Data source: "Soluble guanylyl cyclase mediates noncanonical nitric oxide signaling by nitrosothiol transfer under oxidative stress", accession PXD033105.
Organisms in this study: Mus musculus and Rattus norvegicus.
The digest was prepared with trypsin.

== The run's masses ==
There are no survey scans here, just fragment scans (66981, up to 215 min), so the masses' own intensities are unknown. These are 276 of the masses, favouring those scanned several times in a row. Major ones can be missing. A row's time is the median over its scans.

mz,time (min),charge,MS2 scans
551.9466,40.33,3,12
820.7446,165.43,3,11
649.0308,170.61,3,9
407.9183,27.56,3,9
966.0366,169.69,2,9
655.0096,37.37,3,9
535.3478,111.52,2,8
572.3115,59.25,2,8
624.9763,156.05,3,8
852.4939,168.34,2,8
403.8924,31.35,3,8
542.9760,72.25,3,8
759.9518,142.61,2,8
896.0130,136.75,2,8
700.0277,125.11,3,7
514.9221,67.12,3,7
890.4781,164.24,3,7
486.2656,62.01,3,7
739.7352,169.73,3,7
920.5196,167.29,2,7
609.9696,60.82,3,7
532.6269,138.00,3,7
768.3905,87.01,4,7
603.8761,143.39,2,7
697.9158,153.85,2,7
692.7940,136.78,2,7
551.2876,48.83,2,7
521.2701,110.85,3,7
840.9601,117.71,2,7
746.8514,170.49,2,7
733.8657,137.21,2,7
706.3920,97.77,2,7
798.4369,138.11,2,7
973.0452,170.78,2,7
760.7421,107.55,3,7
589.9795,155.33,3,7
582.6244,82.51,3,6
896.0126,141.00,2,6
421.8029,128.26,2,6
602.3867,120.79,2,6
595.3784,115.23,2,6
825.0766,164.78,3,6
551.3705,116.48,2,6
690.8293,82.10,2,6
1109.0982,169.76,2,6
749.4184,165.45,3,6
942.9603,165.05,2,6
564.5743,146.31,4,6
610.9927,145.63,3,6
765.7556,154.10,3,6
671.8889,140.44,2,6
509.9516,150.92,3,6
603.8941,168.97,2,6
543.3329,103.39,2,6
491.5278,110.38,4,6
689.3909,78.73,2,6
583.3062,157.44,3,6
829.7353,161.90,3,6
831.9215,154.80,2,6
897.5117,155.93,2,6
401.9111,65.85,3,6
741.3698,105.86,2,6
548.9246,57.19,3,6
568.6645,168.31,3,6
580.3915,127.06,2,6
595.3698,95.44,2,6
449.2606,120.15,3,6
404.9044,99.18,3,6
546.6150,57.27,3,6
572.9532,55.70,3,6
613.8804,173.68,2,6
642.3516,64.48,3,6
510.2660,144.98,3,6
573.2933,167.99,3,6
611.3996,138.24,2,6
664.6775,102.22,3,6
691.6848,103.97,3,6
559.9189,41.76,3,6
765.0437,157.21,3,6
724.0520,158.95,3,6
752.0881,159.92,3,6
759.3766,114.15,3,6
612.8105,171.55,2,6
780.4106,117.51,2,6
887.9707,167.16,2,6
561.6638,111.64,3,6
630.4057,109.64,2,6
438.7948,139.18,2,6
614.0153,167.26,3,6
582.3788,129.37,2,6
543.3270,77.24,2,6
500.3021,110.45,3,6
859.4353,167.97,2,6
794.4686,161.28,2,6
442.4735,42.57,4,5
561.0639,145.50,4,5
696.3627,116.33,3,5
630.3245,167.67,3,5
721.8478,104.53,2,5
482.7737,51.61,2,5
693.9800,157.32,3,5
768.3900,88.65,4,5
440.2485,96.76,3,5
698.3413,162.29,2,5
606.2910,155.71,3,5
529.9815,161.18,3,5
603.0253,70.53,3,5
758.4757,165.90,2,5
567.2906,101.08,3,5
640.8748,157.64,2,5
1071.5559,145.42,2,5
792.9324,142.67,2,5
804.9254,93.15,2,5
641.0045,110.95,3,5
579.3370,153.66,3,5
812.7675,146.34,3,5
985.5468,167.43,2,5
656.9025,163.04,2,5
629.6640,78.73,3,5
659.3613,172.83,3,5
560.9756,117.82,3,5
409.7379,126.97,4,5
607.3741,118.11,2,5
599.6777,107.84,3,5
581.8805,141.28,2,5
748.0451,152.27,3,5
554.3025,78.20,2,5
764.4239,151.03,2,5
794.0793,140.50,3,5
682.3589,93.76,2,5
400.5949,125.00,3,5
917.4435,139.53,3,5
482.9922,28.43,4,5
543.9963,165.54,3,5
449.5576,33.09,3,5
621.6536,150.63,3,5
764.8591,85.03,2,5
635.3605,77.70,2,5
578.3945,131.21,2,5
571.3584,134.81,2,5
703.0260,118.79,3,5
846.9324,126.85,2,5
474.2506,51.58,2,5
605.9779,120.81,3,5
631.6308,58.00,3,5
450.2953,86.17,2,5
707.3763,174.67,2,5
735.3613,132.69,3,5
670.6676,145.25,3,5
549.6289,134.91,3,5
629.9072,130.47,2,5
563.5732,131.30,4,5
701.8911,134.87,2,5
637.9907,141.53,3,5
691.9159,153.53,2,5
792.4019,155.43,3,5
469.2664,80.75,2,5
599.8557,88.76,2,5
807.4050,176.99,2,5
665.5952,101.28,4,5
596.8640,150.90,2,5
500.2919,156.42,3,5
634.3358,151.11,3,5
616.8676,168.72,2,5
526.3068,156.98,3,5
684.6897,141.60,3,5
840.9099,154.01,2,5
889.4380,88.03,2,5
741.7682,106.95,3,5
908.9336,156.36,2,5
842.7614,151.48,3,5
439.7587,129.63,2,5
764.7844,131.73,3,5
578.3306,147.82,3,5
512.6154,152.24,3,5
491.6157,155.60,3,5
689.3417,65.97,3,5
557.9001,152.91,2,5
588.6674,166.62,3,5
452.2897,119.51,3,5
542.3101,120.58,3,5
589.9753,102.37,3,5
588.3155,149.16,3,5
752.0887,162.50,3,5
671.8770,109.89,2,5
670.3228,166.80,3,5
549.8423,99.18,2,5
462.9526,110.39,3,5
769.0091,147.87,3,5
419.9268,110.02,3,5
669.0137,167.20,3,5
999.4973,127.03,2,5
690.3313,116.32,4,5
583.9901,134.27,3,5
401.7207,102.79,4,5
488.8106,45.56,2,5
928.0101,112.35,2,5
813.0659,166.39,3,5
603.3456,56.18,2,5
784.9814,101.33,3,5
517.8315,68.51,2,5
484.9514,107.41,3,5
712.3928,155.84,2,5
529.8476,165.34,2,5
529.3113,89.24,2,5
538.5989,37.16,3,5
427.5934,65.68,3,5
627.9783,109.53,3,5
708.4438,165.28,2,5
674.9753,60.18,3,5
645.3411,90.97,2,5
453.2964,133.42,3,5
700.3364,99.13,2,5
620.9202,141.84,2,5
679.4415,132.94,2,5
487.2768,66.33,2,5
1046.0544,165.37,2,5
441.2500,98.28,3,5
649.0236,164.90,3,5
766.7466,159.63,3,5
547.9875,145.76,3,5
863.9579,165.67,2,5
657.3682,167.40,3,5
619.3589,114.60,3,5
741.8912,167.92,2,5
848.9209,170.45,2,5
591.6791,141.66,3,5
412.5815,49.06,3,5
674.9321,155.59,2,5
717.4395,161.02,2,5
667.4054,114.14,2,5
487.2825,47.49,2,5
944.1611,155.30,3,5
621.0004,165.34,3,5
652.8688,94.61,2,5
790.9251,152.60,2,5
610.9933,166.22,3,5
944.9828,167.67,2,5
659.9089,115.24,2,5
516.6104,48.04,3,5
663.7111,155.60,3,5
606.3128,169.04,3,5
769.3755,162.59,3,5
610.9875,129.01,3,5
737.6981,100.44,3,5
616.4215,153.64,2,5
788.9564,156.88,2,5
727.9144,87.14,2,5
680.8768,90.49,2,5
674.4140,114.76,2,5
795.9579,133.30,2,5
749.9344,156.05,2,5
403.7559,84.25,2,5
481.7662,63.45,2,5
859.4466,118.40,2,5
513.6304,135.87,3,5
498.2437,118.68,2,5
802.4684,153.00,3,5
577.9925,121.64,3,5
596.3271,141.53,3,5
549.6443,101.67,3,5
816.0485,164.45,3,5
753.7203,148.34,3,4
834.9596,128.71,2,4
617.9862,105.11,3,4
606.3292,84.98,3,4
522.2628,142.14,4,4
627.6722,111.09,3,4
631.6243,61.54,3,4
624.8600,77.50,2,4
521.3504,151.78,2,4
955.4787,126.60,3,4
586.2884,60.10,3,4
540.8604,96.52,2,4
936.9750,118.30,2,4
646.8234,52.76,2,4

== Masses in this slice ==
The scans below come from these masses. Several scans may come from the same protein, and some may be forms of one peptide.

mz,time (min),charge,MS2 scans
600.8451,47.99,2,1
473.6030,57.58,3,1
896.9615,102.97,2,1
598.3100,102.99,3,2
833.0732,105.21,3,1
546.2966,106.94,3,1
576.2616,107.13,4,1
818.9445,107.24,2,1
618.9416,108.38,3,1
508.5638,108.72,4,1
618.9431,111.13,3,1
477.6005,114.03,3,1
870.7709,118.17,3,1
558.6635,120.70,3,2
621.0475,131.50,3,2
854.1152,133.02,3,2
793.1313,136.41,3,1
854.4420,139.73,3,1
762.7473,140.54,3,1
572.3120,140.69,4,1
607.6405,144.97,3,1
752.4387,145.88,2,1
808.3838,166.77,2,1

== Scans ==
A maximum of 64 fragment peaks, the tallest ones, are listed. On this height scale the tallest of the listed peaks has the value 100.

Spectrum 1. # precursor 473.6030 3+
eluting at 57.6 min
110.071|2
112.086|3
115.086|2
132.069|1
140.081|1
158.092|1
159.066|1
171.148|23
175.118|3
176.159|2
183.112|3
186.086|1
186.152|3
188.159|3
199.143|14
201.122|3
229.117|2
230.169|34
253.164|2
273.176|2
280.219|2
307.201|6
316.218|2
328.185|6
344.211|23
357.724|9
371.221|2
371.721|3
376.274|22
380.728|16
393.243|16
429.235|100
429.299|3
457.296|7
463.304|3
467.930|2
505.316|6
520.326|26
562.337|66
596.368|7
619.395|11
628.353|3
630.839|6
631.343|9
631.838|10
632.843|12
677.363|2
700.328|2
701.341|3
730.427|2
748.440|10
Annotated peaks: y1+ +K(+229.16) 376.27; y2+ +E 505.32; y2++ 253.16; y3+ +G 562.34; y4+ +D 677.36; b1+ +(+229.16)-N 344.21; b2+ +L 457.30; b3++ +R 307.20; b4++ +E 371.72; b5++ +D 429.24; b3-NH3+ 596.37; a1+ 316.22; a2+ 429.30; p-NH3+++ 467.93; immonium R-NH3 112.09; intact tag 230.17
Possible peptides: {"(+229.16)-NLREDGEK(+229.16)": "very strong"}
From: Guanine nucleotide-binding protein G(i) subunit alpha-2 (Gnai2, P04897, Rattus norvegicus) (or a close relative)

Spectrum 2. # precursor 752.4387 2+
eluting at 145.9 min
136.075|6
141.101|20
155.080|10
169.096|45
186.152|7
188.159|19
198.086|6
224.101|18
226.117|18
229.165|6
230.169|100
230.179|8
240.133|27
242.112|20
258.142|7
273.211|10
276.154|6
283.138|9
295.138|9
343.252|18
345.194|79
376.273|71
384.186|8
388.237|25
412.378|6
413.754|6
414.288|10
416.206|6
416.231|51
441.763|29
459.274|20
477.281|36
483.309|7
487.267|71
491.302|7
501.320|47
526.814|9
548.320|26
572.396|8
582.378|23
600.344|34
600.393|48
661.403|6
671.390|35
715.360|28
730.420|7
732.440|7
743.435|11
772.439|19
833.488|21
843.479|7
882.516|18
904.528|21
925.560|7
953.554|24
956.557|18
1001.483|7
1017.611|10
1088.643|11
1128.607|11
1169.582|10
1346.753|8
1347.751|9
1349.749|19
Annotated peaks: y1+ +K(+229.16) 376.27; y2+ +D 491.30; y3+ +G 548.32; y4+ +L 661.40; y5+ +A 732.44; y6+ +T 833.49; y7+ +A 904.53; y8+ +L 1017.61; y9+ +A 1088.64; b1+ +(+229.16)-D 345.19; b2+ +A 416.23; b3+ +A 487.27; b4+ +L 600.34; b5+ +A 671.39; b6+ +T 772.44; b7+ +A 843.48; b8+ +L 956.56; b10+ +GD 1128.61; a2+ 388.24; a3+ 459.27; p-H2O++ 743.44; intact tag 230.17
Possible peptides: {"(+229.16)-DAALATALGDK(+229.16)": "very strong"}
From: Lamin-B1 (Lmnb1, P70615, Rattus norvegicus)

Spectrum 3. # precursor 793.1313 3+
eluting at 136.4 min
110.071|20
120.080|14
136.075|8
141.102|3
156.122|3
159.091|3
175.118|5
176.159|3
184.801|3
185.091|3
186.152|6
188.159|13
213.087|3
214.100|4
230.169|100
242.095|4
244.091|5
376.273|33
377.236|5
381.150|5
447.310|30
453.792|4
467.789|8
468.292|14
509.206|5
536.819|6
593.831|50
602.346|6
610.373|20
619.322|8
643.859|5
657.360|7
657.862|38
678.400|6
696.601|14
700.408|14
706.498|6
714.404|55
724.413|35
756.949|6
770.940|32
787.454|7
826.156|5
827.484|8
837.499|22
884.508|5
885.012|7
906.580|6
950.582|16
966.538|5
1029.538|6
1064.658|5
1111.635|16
Annotated peaks: y1+ +K(+229.16) 376.27; y2+ +A 447.31; y3+ +Y 610.37; y4+ +N 724.41; y5+ +L 837.50; y6+ +L 950.58; b1+ +(+229.16)-F 377.24; b4++ +K(+229.16)AE 467.79; b6++ +HD 593.83; b7++ +Q 657.86; b8++ +L 714.40; b9++ +L 770.94; b10++ +L 827.48; b11++ +N 884.51; a2+ 706.50; p-NH3+++ 787.45; internal DQ 244.09; internal HDQ 381.15; immonium H 110.07; immonium F 120.08; immonium Y 136.08; intact tag 230.17; b11++ 13C 885.01
Possible peptides: {"(+229.16)-FK(+229.16)AEHDQLLLNYAK(+229.16)": "very strong"}
From: Lamin-B1 (Lmnb1, P70615, Rattus norvegicus)

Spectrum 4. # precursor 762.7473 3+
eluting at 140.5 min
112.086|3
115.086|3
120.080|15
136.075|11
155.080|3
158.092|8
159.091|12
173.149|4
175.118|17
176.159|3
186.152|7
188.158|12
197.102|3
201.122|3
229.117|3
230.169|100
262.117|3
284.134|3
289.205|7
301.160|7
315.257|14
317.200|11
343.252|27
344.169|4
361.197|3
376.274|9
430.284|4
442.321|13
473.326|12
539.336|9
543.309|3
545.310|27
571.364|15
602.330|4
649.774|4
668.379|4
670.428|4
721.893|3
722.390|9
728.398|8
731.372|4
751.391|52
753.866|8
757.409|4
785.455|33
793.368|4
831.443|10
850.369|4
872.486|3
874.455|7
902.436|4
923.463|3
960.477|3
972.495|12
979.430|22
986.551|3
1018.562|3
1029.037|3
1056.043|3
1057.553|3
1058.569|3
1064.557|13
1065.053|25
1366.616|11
Annotated peaks: y1+ +K(+229.16) 376.27; y2+ +Y 539.34; y3+ +E 668.38; y4+ +Y 831.44; y5+ +E 960.48; y10++ 751.39; y14++ 972.50; b1+ +(+229.16)-L 343.25; b2+ +V 442.32; b3+ +E 571.36; b4+ +V 670.43; b5+ +D 785.46; b6+ +S 872.49; b8++ +GR 543.31; b11++ +QIE 728.40; b13++ +YE 874.46; a1+ 315.26; internal SGR 301.16; immonium R-NH3 112.09; immonium Y 136.08; intact tag 230.17
Possible peptides: {"(+229.16)-LVEVDSGRQIEYEYK(+229.16)": "very strong"}
From: Lamin-B1 (Lmnb1, P70615, Rattus norvegicus)

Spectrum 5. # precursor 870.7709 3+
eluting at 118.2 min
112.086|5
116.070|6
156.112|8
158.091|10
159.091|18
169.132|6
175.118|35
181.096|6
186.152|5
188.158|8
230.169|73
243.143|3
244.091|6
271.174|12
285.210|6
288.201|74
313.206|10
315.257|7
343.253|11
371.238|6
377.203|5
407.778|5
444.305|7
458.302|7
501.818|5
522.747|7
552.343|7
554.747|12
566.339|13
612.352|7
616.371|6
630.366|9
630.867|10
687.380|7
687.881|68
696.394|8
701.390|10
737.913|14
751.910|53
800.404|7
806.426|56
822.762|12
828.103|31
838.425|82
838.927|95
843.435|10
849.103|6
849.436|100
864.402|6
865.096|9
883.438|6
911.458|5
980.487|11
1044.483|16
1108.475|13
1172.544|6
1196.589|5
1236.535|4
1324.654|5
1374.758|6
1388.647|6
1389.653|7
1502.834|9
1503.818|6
Annotated peaks: y1+ +R 175.12; y2+ +I 288.20; y7+ 864.40; y9+ +PM(+15.99) 1108.48; y9++ 554.75; y10+ +Q 1236.54; b1+ +(+229.16)-L 343.25; b3++ +K(+229.16)N 407.78; b4++ +T 458.30; b5++ +S 501.82; b6++ +E 566.34; b7++ +Q 630.37; b8+ +D 1374.76; b8++ 687.88; b9++ +Q 751.91; y1-NH3+ 158.09; y2-NH3+ 271.17; y3-CH4SO+ 371.24; y7-CH4SO+ 800.40; y9-CH4SO+ 1044.48; y9-CH4SO++ 522.75; y10-CH4SO+ 1172.54; a1+ 315.26; p-CH4SO+++ 849.44; p-NH3+++ 865.10; immonium R-NH3 112.09; immonium W 159.09; intact tag 230.17; b7++ 13C 630.87
Possible peptides: {"(+229.16)-LK(+229.16)NTSEQDQPM(+15.99)GGWEM(+15.99)IR": "very strong"}
From: Lamin-B1 (Lmnb1, P70615, Rattus norvegicus)

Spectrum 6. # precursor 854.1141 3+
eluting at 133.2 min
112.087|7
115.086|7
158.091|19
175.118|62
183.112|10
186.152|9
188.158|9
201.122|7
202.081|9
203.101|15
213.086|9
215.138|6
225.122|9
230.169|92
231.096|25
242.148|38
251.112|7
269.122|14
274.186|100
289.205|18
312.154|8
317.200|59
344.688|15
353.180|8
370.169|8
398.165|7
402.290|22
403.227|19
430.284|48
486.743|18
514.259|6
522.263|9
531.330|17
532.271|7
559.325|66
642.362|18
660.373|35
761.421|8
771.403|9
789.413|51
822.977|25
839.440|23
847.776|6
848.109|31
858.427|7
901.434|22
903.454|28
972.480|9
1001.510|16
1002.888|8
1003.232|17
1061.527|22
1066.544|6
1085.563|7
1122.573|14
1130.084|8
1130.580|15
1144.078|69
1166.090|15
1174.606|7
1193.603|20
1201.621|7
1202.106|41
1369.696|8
Annotated peaks: y1+ +R 175.12; y2+ +V 274.19; y3+ +E 403.23; y4+ +E 532.27; y5++ +R 344.69; y17++ 1001.51; y19++ +LE 1122.57; b1+ +(+229.16)-S 317.20; b2+ +L 430.28; b3+ +E 559.33; b4+ +T 660.37; b5+ +E 789.41; b6+ +N 903.45; b8+ +SA 1061.53; b9+ +L 1174.61; b18++ 1144.08; b19++ +V 1193.60; y1-NH3+ 158.09; y4-H2O+ 514.26; y7-NH3+ 901.43; y11-NH3+ 1369.70; b4-H2O+ 642.36; b5-H2O+ 771.40; b7-H2O+ 972.48; a1+ 289.21; a2+ 402.29; a3+ 531.33; a5+ 761.42; p-H2O+++ 848.11; internal VT-H2O 183.11; internal VT 201.12; internal NS 202.08; internal ET-CO 203.10; internal ET-H2O 213.09; internal ET 231.10; internal LQ 242.15; immonium R-NH3 112.09; intact tag 230.17
Possible peptides: {"(+229.16)-SLETENSALQLQVTEREEVR": "very strong"}
From: Lamin-B1 (Lmnb1, P70615, Rattus norvegicus)

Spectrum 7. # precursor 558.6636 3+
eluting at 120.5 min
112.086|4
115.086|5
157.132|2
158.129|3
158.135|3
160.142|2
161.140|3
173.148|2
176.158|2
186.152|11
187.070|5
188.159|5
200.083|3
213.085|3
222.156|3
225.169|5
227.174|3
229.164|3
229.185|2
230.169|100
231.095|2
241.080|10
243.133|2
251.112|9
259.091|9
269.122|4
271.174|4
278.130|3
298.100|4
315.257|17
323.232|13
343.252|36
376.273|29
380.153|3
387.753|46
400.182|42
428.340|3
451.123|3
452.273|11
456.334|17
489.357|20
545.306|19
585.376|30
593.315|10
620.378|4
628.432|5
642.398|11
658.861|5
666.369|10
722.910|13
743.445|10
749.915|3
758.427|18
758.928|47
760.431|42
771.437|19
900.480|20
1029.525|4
Annotated peaks: y1+ +K(+229.16) 376.27; y2+ +L 489.36; y3++ +R 323.23; y4++ +E 387.75; y5++ +E 452.27; y7++ +GE 545.31; y9++ +LE 666.37; b1+ +(+229.16)-L 343.25; b2+ +L 456.33; b3+ +E 585.38; b4+ +G 642.40; b5+ +E 771.44; b6+ +E 900.48; b7+ +E 1029.53; b8++ +R 593.32; y3-NH3+ 628.43; a1+ 315.26; a2+ 428.34; a5+ 743.45; internal EG 187.07; internal EE-CO 231.10; internal EE-H2O 241.08; internal LE 243.13; internal EE 259.09; immonium R-NH3 112.09; intact tag 230.17
Possible peptides: {"(+229.16)-LLEGEEERLK(+229.16)": "very strong"}
From: Lamin-B1 (Lmnb1, P70615, Rattus norvegicus) (or a close relative)

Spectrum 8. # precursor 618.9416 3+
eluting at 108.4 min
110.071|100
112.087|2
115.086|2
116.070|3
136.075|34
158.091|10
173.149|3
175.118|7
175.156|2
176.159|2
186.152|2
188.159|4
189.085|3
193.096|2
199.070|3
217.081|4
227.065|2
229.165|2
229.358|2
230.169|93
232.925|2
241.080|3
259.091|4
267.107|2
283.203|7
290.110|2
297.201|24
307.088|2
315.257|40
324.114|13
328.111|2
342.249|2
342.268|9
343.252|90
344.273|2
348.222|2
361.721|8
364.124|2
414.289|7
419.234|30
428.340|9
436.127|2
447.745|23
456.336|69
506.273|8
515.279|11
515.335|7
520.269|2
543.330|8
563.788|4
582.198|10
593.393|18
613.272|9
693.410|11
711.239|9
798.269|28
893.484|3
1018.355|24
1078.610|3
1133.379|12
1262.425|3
Annotated peaks: y1+ +R 175.12; y2+ +C(+45.99) 324.11; y4+ +EE 582.20; y5+ +E 711.24; y6+ +S 798.27; y8+ +GY 1018.36; y9+ +D 1133.38; y10+ +E 1262.43; b1+ +(+229.16)-I 343.25; b2+ +I 456.34; b3+ +H 593.39; b3++ 297.20; b4++ +E 361.72; b5++ +D 419.23; b6++ +G 447.75; y1-NH3+ 158.09; y2-NH3+ 307.09; y3-NH3+ 436.13; b7-H2O++ 520.27; b8-H2O++ 563.79; a1+ 315.26; a2+ 428.34; p-NH3+++ 613.27; internal SE-CO 189.09; internal SE-H2O 199.07; internal SE 217.08; internal EE-H2O 241.08; internal EE 259.09; internal HE 267.11; immonium H 110.07; immonium R-NH3 112.09; immonium Y 136.08; intact tag 230.17
Possible peptides: {"(+229.16)-IIHEDGYSEEEC(+45.99)R": "very strong"}
From: Guanine nucleotide-binding protein G(i) subunit alpha-2 (Gnai2, P04897, Rattus norvegicus)

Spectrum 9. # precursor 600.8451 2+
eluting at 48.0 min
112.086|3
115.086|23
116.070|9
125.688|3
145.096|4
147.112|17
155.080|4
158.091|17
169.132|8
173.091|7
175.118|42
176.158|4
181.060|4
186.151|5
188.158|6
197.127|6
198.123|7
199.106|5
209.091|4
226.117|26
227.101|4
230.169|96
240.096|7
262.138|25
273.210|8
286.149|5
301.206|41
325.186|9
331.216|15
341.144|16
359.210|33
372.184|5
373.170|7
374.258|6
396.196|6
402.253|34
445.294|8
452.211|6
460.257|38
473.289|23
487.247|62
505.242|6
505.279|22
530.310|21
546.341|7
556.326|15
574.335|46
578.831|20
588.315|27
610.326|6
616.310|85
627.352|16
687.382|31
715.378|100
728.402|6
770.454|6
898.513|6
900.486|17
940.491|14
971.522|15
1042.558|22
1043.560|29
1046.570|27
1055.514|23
Annotated peaks: y1+ +R 175.12; y5+ 627.35; y6+ +T 728.40; y8+ +TA 900.49; b1+ +(+229.16)-A 301.21; b2+ +T 402.25; b3+ +A 473.29; b4+ +T 574.34; b6+ +PV 770.45; b7+ +Q 898.51; y1-NH3+ 158.09; y2-NH3+ 286.15; y5-NH3+ 610.33; b4-H2O+ 556.33; a1+ 273.21; a2+ 374.26; a3+ 445.29; a4+ 546.34; internal PVQ 325.19; immonium R-NH3 112.09; intact tag 230.17
Possible peptides: {"(+229.16)-ATATPVQQR": "very strong"}
From: Lamin-B1 (Lmnb1, P70615, Rattus norvegicus)

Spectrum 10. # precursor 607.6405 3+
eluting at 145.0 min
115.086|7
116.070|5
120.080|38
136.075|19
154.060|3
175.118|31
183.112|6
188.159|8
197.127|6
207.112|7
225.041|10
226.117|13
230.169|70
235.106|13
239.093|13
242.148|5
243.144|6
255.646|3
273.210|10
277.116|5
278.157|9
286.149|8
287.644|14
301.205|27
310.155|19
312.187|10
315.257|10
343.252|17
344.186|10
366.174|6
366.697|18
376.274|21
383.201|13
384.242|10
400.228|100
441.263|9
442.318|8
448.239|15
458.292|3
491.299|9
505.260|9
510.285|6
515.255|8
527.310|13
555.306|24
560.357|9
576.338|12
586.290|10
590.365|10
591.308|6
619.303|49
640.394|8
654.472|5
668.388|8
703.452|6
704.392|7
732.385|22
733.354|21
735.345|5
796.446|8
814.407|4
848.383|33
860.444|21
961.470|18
Annotated peaks: y1+ +R 175.12; y3+ +PQ 400.23; y4+ +D 515.26; y5+ +A 586.29; y6+ +F 733.35; y7+ +D 848.38; y8+ +I 961.47; b1+ +(+229.16)-A 301.21; b2+ +M(+15.99) 448.24; b3+ +G 505.26; b4+ +N 619.30; b5+ +L 732.39; b6+ +Q 860.44; y2-NH3+ 286.15; y3-NH3+ 383.20; b2-CH4SO+ 384.24; b3-CH4SO+ 441.26; b4-CH4SO+ 555.31; b5-CH4SO+ 668.39; b6-CH4SO+ 796.45; a1+ 273.21; a4+ 591.31; a5+ 704.39; internal PQ 226.12; internal LQ 242.15; immonium F 120.08; intact tag 230.17
Possible peptides: {"(+229.16)-AM(+15.99)GNLQIDFADPQR": "very strong"}
From: Guanine nucleotide-binding protein G(i) subunit alpha-2 (Gnai2, P04897, Rattus norvegicus)

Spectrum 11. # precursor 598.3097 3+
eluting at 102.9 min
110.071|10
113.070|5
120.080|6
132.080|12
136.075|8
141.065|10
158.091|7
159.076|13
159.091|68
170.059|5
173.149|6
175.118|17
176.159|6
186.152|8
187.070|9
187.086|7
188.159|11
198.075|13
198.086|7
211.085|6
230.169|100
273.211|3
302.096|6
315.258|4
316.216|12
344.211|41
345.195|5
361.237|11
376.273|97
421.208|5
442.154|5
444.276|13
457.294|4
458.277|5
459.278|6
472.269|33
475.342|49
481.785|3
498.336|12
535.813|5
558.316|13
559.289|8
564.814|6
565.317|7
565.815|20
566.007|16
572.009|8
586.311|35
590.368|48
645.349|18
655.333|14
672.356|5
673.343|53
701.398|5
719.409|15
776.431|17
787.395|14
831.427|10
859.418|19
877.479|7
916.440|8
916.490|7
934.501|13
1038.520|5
Annotated peaks: y1+ +K(+229.16) 376.27; y2+ +V 475.34; y3+ +D 590.37; y4+ +E 719.41; y5+ +G 776.43; y6+ +T 877.48; y7+ +G 934.50; b1+ +(+229.16)-N 344.21; b2+ +Q 472.27; b3+ +N 586.31; b4+ +S 673.34; b5+ +W 859.42; b6+ +G 916.44; y4-H2O+ 701.40; y7-H2O+ 916.49; b4-H2O+ 655.33; a1+ 316.22; a2+ 444.28; a3+ 558.32; a4+ 645.35; a5+ 831.43; internal GT-H2O 141.07; internal GT 159.08; internal GE 187.07; internal GED 302.10; immonium W 159.09; intact tag 230.17
Possible peptides: {"(+229.16)-NQNSWGTGEDVK(+229.16)": "very strong"}
From: Lamin-B1 (Lmnb1, P70615, Rattus norvegicus)

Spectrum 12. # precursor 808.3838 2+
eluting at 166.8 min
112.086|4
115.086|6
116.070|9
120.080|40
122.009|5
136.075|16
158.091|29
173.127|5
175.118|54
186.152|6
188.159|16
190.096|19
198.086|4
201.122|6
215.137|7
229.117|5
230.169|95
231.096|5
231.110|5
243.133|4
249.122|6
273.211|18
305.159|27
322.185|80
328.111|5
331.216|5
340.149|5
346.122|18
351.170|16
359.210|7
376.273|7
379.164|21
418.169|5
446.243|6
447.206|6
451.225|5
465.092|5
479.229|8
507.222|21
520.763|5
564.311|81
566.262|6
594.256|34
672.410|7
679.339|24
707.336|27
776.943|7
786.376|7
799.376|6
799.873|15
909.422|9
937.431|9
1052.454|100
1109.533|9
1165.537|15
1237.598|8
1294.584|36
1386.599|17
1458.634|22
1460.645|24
Annotated peaks: y1+ +R 175.12; y2+ +F 322.19; y3+ +E 451.23; y4+ +L 564.31; y5+ +D 679.34; y7+ +TE 909.42; y9+ +SL 1109.53; y10+ +Q 1237.60; b1+ +(+229.16)-C(+45.99) 379.16; b2+ +Q 507.22; b3+ +S 594.26; b4+ +L 707.34; b6+ +TE 937.43; b7+ +D 1052.45; b8+ +L 1165.54; b9+ +E 1294.58; y1-NH3+ 158.09; y2-NH3+ 305.16; a1+ 351.17; a2+ 479.23; a3+ 566.26; p-H2O++ 799.38; p-NH3++ 799.87; internal SL-CO 173.13; internal SL 201.12; internal LT 215.14; internal DL 229.12; internal TE 231.10; internal LE 243.13; internal TED-H2O 328.11; internal TED 346.12; immonium R-NH3 112.09; immonium F 120.08; intact tag 230.17
Possible peptides: {"(+229.16)-C(+45.99)QSLTEDLEFR": "very strong"}
From: Lamin-B1 (Lmnb1, P70615, Rattus norvegicus)

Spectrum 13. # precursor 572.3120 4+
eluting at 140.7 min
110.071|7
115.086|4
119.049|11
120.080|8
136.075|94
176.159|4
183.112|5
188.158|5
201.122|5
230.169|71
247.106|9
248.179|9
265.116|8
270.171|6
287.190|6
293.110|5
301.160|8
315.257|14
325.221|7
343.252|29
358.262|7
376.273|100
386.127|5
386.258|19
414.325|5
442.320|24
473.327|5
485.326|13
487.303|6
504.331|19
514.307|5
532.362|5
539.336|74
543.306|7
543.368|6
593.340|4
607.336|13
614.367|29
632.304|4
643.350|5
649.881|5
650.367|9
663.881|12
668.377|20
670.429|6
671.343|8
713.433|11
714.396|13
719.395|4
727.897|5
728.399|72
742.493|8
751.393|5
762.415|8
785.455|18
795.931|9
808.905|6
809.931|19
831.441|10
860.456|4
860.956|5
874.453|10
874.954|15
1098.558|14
The same neutral mass as scan 4, at another charge and at about the same time. The peaks in common include that scan's b8++, b11++, b13++, y1+, y2+, y3+, y4+ and y10++.
Annotated peaks: y1+ +K(+229.16) 376.27; y2+ +Y 539.34; y2++ 270.17; y3+ +E 668.38; y4+ +Y 831.44; y10++ 751.39; y11++ +D 808.91; b1+ +(+229.16)-L 343.25; b2+ +V 442.32; b4+ +EV 670.43; b5+ +D 785.46; b8++ +SGR 543.31; b9++ +Q 607.34; b10++ +I 663.88; b11++ +E 728.40; b12++ +Y 809.93; b13++ +E 874.45; y1-H2O+ 358.26; y3-H2O+ 650.37; b11-H2O++ 719.40; a1+ 315.26; a2+ 414.33; a3+ 543.37; internal EY-CO 265.12; internal EY 293.11; internal SGR 301.16; immonium Y 136.08; intact tag 230.17; b13++ 13C 874.95
Possible peptides: {"(+229.16)-LVEVDSGRQIEYEYK(+229.16)": "very strong"}
From: Lamin-B1 (Lmnb1, P70615, Rattus norvegicus)

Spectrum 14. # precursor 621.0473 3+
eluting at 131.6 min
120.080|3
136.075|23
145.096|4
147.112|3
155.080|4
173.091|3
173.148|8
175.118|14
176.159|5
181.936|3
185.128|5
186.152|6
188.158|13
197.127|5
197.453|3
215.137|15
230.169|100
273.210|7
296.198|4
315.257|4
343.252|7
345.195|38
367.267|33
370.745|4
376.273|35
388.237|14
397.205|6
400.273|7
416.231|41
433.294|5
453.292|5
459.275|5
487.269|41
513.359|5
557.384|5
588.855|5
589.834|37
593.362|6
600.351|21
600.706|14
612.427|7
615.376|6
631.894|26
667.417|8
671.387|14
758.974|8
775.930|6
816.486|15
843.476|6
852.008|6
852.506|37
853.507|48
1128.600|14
Compared with scan 2, this peptide measures about 357.26 Da heavier. The peaks in common include scan 2's b1+, b2+, b3+, b4+, b5+, b7+, b10+ and y1+.
Annotated peaks: y1+ +K(+229.16) 376.27; y2++ +K(+229.16) 367.27; y4++ +GD 453.29; y11++ 758.97; b1+ +(+229.16)-D 345.20; b2+ +A 416.23; b3+ +A 487.27; b4+ +L 600.35; b5+ +A 671.39; b7+ +TA 843.48; b10+ +LGD 1128.60; a2+ 388.24; a3+ 459.28; p-NH3+++ 615.38; intact tag 230.17
Possible peptides: {"(+229.16)-DAALATALGDK(+229.16)K(+229.16)": "very strong"}
From: Lamin-B1 (Lmnb1, P70615, Rattus norvegicus)

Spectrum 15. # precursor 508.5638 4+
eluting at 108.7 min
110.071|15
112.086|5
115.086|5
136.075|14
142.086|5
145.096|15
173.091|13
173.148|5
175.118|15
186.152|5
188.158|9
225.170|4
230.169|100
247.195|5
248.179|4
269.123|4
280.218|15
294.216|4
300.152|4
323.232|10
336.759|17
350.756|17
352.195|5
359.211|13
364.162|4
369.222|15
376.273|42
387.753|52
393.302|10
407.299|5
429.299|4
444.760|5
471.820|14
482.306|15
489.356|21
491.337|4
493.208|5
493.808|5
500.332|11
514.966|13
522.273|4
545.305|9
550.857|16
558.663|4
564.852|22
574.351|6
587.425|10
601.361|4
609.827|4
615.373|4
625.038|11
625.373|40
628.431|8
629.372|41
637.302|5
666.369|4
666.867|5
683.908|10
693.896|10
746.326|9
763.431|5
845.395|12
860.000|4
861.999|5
Compared with scan 7, the neutral mass is about 357.26 Da heavier. Recurring here: that scan's y1+, y2+, y3++, y4++, y7++ and y9++.
Annotated peaks: y1+ +K(+229.16) 376.27; y2+ +L 489.36; y3++ +R 323.23; y4++ +E 387.75; y7++ +GEE 545.31; y8++ +E 609.83; y9++ +L 666.37; b1+ +(+229.16)-K(+229.16) 587.43; b1++ 294.22; b2++ +L 350.76; b3++ +L 407.30; b4++ +E 471.82; b5++ +G 500.33; b6++ +E 564.85; b7++ +E 629.37; b8++ +E 693.90; b9+++ +R 514.97; y3-NH3+ 628.43; b9-NH3++ 763.43; internal LEG 300.15; immonium R-NH3 112.09; intact tag 230.17; y9++ 13C 666.87
Possible peptides: {"(+229.16)-K(+229.16)LLEGEEERLK(+229.16)": "very strong"}
From: Lamin-B1 (Lmnb1, P70615, Rattus norvegicus) (or a close relative)

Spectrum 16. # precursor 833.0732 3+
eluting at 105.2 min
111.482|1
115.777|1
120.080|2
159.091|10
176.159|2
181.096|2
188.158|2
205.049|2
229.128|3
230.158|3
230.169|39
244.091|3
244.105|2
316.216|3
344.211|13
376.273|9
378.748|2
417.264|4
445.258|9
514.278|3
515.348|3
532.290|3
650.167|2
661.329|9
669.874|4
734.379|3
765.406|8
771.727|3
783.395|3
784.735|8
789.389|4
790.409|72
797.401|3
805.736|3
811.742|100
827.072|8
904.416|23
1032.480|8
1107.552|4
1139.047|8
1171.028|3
Annotated peaks: y1+ +K(+229.16) 376.27; y11++ 797.40; b1+ +(+229.16)-N 344.21; b2+ +T 445.26; b3+ +S 532.29; b4+ +E 661.33; b5+ +Q 789.39; b6+ +D 904.42; b7+ +Q 1032.48; y2-NH3+ 515.35; y11-CH4SO++ 765.41; b3-H2O+ 514.28; a1+ 316.22; a2+ 417.26; p-CH4SO+++ 811.74; p-H2O+++ 827.07; immonium W 159.09; intact tag 230.17
Possible peptides: {"(+229.16)-NTSEQDQPM(+15.99)GGWEM(+15.99)IRK(+229.16)": "very strong"}
From: Lamin-B1 (Lmnb1, P70615, Rattus norvegicus)

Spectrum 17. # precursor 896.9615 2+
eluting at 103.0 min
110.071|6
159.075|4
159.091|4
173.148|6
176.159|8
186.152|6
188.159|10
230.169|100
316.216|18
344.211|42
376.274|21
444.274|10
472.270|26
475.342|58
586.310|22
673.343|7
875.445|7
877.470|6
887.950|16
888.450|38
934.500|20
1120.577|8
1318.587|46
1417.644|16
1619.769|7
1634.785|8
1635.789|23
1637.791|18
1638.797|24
The same neutral mass as scan 11, in a different charge state and at about the same time. The peaks in common include scan 11's b1+, b2+, b3+, b4+, y1+, y2+, y6+ and y7+.
Annotated peaks: y1+ +K(+229.16) 376.27; y2+ +V 475.34; y6+ 877.47; y7+ +G 934.50; y8+ +W 1120.58; b1+ +(+229.16)-N 344.21; b2+ +Q 472.27; b3+ +N 586.31; b4+ +S 673.34; b10+ 1318.59; b11+ +V 1417.64; a1+ 316.22; a2+ 444.27; p-H2O++ 887.95; p-NH3++ 888.45; internal GT 159.08; immonium W 159.09; intact tag 230.17
Possible peptides: {"(+229.16)-NQNSWGTGEDVK(+229.16)": "very strong"}
From: Lamin-B1 (Lmnb1, P70615, Rattus norvegicus)

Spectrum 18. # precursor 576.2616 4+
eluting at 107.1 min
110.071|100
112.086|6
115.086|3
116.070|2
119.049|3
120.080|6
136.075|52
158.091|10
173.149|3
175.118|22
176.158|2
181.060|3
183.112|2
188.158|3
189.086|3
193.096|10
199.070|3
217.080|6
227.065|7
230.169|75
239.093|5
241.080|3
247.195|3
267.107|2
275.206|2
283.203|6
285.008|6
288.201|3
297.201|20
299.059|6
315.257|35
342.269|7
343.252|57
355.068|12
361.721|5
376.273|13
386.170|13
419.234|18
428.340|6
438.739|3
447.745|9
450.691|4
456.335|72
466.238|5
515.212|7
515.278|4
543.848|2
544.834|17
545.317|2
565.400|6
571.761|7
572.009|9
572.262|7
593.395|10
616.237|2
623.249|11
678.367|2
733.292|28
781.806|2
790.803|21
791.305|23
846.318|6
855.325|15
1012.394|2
Relative to scan 8, this peptide measures about 447.21 Da heavier. Recurring here: that scan's b1+, b2+, b3+, b3++, b4++, b5++, b6++ and y1+.
Annotated peaks: y1+ +R 175.12; y3+ +QY 466.24; y5++ +C(+45.99)R 386.17; y6++ +E 450.69; y7++ +E 515.21; y9++ +SE 623.25; y11++ +GY 733.29; y12++ +D 790.80; y13++ +E 855.33; y14+++ +H 616.24; b1+ +(+229.16)-I 343.25; b2+ +I 456.34; b3+ +H 593.40; b3++ 297.20; b4++ +E 361.72; b5++ +D 419.23; b6++ +G 447.75; y1-NH3+ 158.09; y7-NH3+ 1012.39; y12-H2O++ 781.81; y13-H2O++ 846.32; b6-H2O++ 438.74; a1+ 315.26; a2+ 428.34; a3+ 565.40; p-H2O++++ 571.76; p-NH3++++ 572.01; internal SE-CO 189.09; internal SE-H2O 199.07; internal SE 217.08; internal HE 267.11; immonium H 110.07; immonium R-NH3 112.09; immonium Y 136.08; intact tag 230.17; p-NH3++++ 13C 572.26; y12++ 13C 791.31
Possible peptides: {"(+229.16)-IIHEDGYSEEEC(+45.99)RQYR": "very strong"}
From: Guanine nucleotide-binding protein G(i) subunit alpha-2 (Gnai2, P04897, Rattus norvegicus)

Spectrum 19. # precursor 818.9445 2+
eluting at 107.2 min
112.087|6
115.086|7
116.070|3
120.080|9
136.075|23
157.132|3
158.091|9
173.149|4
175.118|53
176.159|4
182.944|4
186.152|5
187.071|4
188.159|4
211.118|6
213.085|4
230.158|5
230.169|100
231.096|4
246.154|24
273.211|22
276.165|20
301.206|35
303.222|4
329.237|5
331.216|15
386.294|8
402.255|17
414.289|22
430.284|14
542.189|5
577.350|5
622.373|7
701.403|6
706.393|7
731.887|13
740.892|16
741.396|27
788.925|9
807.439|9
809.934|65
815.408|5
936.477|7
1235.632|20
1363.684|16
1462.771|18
Annotated peaks: y1+ +R 175.12; y2+ +R 331.22; y3+ +A 402.26; y6+ +LAD 701.40; b1+ +(+229.16)-A 301.21; b2+ +L 414.29; b3+ +Y 577.35; b4+ +E 706.39; b5+ +T 807.44; b6+ +E 936.48; b9+ +LAD 1235.63; b11+ +AR 1462.77; b11++ 731.89; y1-NH3+ 158.09; a1+ 273.21; a2+ 386.29; p-H2O++ 809.93; internal AD 187.07; internal ET-H2O 213.09; internal ET 231.10; immonium R-NH3 112.09; immonium Y 136.08; intact tag 230.17
Possible peptides: {"(+229.16)-ALYETELADARR": "very strong"}
From: Lamin-B1 (Lmnb1, P70615, Rattus norvegicus)

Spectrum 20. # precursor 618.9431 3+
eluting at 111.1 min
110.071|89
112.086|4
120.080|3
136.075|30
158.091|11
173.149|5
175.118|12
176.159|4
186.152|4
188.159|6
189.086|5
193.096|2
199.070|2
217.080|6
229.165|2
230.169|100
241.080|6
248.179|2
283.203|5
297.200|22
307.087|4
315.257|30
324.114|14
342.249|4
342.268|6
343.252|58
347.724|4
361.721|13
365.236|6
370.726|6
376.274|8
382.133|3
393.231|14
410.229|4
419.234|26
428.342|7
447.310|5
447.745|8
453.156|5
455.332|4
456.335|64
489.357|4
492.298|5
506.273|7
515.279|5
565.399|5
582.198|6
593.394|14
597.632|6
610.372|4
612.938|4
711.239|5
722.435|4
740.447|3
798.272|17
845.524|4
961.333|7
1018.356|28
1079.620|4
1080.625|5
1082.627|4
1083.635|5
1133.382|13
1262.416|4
Same precursor as scan 8, but 3 min later. Shared peaks include scan 8's y1+, y2+, y4+, y5+, y6+, y8+, y9+ and y10+.
Annotated peaks: y1+ +R 175.12; y2+ +C(+45.99) 324.11; y3+ +E 453.16; y4+ +E 582.20; y5+ +E 711.24; y6+ +S 798.27; y7+ +Y 961.33; y8+ +G 1018.36; y9+ +D 1133.38; y10+ +E 1262.42; b1+ +(+229.16)-I 343.25; b2+ +I 456.34; b3+ +H 593.39; b3++ 297.20; b4+ +E 722.44; b4++ 361.72; b5++ +D 419.23; b6++ +G 447.75; y1-NH3+ 158.09; y2-NH3+ 307.09; b5-H2O++ 410.23; a1+ 315.26; a2+ 428.34; a3+ 565.40; p-H2O+++ 612.94; internal SE-CO 189.09; internal SE-H2O 199.07; internal SE 217.08; internal HED 382.13; immonium H 110.07; immonium R-NH3 112.09; immonium Y 136.08; intact tag 230.17
Possible peptides: {"(+229.16)-IIHEDGYSEEEC(+45.99)R": "very strong"}
From: Guanine nucleotide-binding protein G(i) subunit alpha-2 (Gnai2, P04897, Rattus norvegicus)

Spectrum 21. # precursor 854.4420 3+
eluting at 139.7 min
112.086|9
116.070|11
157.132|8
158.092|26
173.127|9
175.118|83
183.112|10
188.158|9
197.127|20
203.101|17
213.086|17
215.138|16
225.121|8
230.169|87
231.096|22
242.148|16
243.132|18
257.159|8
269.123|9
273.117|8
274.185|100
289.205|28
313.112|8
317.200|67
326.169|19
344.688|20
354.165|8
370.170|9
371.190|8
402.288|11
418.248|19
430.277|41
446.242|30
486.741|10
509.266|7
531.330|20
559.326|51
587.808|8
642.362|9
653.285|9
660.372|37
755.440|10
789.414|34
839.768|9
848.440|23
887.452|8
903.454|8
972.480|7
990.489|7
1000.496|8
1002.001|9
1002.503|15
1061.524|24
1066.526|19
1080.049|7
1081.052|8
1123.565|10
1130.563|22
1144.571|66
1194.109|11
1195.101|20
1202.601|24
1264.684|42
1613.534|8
Against scan 6, this peptide measures about 0.98 Da heavier. The peaks in common include that scan's b3+, b4+, b5+, b6+, b8+, y1+, y2+ and y5++. Shifted by that mass, divided by the ion's charge: that scan's b18++ to 1144.57, b19++ to 1194.11, y17++ to 1002.00.
Annotated peaks: y1+ +R 175.12; y2+ +V 274.19; y5++ +REE 344.69; y8++ +VTE 509.27; y17++ 1002.00; y18++ +E 1066.53; b1+ +(+229.16)-S 317.20; b3+ +LE 559.33; b4+ +T 660.37; b5+ +E 789.41; b6+ +N 903.45; b7+ +S 990.49; b8+ +A 1061.52; b17++ 1080.05; b18++ +E 1144.57; b19++ +V 1194.11; y1-NH3+ 158.09; y2-NH3+ 257.16; y8-NH3+ 1000.50; b4-H2O+ 642.36; b7-H2O+ 972.48; a1+ 289.21; a2+ 402.29; a3+ 531.33; p-H2O+++ 848.44; internal ET-CO 203.10; internal ET-H2O 213.09; internal LE-CO 215.14; internal LE-H2O 225.12; internal ET 231.10; internal LQ 242.15; internal LE 243.13; internal NSA 273.12; internal QLQ(+0.98) 371.19; immonium R-NH3 112.09; intact tag 230.17; y17++ 13C 1002.50
Possible peptides: {"(+229.16)-SLETENSALQLQ(+0.98)VTEREEVR": "weak", "(+229.16)-SLETENSALQ(+0.98)LQVTEREEVR": "weak"}
From: Lamin-B1 (Lmnb1, P70615, Rattus norvegicus)

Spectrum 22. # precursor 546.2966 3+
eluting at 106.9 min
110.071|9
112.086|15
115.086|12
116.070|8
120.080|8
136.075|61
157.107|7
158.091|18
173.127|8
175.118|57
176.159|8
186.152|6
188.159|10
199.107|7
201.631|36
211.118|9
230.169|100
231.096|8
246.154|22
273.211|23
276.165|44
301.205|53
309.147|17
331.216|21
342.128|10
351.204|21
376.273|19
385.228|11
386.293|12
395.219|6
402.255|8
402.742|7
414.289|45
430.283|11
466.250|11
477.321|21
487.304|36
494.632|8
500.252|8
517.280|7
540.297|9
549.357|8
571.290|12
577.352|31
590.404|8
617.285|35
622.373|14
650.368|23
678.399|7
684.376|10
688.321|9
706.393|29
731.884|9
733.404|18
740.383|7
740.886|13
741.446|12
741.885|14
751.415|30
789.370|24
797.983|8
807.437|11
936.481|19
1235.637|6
Same neutral mass as scan 19, at another charge and at about the same time. Shared peaks include scan 19's b4+, b5+, b6+, b9+, b11++, y1+, y2+ and y3+.
Annotated peaks: y1+ +R 175.12; y2+ +R 331.22; y3+ +A 402.26; y3++ 201.63; y4+ +D 517.28; y6++ +LA 351.20; y8++ +TE 466.25; b1+ +(+229.16)-A 301.21; b2+ +L 414.29; b3+ +Y 577.35; b4+ +E 706.39; b5+ +T 807.44; b6+ +E 936.48; b9+ +LAD 1235.64; b11++ +AR 731.88; y1-H2O+ 157.11; y1-NH3+ 158.09; y3-NH3+ 385.23; y4-NH3+ 500.25; y5-NH3+ 571.29; y6-NH3+ 684.38; a1+ 273.21; a2+ 386.29; a3+ 549.36; a4+ 678.40; p-H2O+++ 540.30; internal ET 231.10; immonium R-NH3 112.09; immonium Y 136.08; intact tag 230.17
Possible peptides: {"(+229.16)-ALYETELADARR": "very strong"}
From: Lamin-B1 (Lmnb1, P70615, Rattus norvegicus)

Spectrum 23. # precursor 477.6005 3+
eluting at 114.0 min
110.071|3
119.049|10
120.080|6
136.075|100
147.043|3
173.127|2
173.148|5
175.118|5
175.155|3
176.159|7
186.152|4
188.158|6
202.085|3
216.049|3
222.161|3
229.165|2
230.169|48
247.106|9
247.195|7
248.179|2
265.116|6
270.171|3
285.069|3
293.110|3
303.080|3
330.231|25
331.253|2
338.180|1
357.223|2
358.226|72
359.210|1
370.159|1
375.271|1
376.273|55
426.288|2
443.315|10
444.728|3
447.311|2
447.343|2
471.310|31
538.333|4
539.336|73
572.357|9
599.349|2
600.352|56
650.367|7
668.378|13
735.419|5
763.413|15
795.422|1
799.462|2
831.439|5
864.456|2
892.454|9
Relative to scan 13, this peptide measures about 855.44 Da lighter. The peaks in common include scan 13's y1+, y2+, y2++, y3+ and y4+.
Annotated peaks: y1+ +K(+229.16) 376.27; y2+ +Y 539.34; y2++ 270.17; y3+ +E 668.38; y4+ +Y 831.44; b1+ +(+229.16)-Q 358.23; b2+ +I 471.31; b3+ +E 600.35; b4+ +Y 763.41; b5+ +E 892.45; y3-H2O+ 650.37; a1+ 330.23; a2+ 443.32; a3+ 572.36; a4+ 735.42; a5+ 864.46; internal EY-CO 265.12; internal EY 293.11; immonium Y 136.08; intact tag 230.17
Possible peptides: {"(+229.16)-QIEYEYK(+229.16)": "very strong"}
From: Lamin-B1 (Lmnb1, P70615, Rattus norvegicus)

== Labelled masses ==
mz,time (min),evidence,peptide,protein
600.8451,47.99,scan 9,(+229.16)-ATATPVQQR,Lmnb1
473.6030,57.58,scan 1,(+229.16)-NLREDGEK(+229.16),Gnai2 (or a close relative)
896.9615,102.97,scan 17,(+229.16)-NQNSWGTGEDVK(+229.16),Lmnb1
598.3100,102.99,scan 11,(+229.16)-NQNSWGTGEDVK(+229.16),Lmnb1
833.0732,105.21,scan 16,(+229.16)-NTSEQDQPM(+15.99)GGWEM(+15.99)IRK(+229.16),Lmnb1
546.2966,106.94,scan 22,(+229.16)-ALYETELADARR,Lmnb1
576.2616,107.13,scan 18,(+229.16)-IIHEDGYSEEEC(+45.99)RQYR,Gnai2
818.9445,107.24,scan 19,(+229.16)-ALYETELADARR,Lmnb1
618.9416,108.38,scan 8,(+229.16)-IIHEDGYSEEEC(+45.99)R,Gnai2
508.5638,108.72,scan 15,(+229.16)-K(+229.16)LLEGEEERLK(+229.16),Lmnb1 (or a close relative)
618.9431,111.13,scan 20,(+229.16)-IIHEDGYSEEEC(+45.99)R,Gnai2
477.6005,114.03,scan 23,(+229.16)-QIEYEYK(+229.16),Lmnb1
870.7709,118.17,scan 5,(+229.16)-LK(+229.16)NTSEQDQPM(+15.99)GGWEM(+15.99)IR,Lmnb1
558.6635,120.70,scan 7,(+229.16)-LLEGEEERLK(+229.16),Lmnb1 (or a close relative)
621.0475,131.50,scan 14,(+229.16)-DAALATALGDK(+229.16)K(+229.16),Lmnb1
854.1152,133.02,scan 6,(+229.16)-SLETENSALQLQVTEREEVR,Lmnb1
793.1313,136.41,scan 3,(+229.16)-FK(+229.16)AEHDQLLLNYAK(+229.16),Lmnb1
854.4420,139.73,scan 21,(+229.16)-SLETENSALQLQ(+0.98)VTEREEVR (site uncertain),Lmnb1
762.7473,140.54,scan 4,(+229.16)-LVEVDSGRQIEYEYK(+229.16),Lmnb1
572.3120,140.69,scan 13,(+229.16)-LVEVDSGRQIEYEYK(+229.16),Lmnb1
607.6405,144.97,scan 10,(+229.16)-AM(+15.99)GNLQIDFADPQR,Gnai2
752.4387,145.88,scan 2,(+229.16)-DAALATALGDK(+229.16),Lmnb1
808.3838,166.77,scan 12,(+229.16)-C(+45.99)QSLTEDLEFR,Lmnb1

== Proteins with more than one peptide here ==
- Scans 1, 8, 10, 18 and 20: 4 peptides of Guanine nucleotide-binding protein G(i) subunit alpha-2 (Gnai2, P04897, Rattus norvegicus). These scans cover residues 22-29, 55-70 and 87-100 of its 355 residues. 1 of the peptides could also come from a close relative.
- Scans 2, 3, 4, 5, 6, 7, 9, 11, 12, 13, 14, 15, 16, 17, 19, 21, 22 and 23: 14 peptides of Lamin-B1 (Lmnb1, P70615, Rattus norvegicus). These scans cover residues 2-10, 52-71, 80-91, 110-123, 146-157, 198-208, 227-241, 379-389, 456-474 and 517-528 of its 587 residues. 2 of the peptides could also come from a close relative.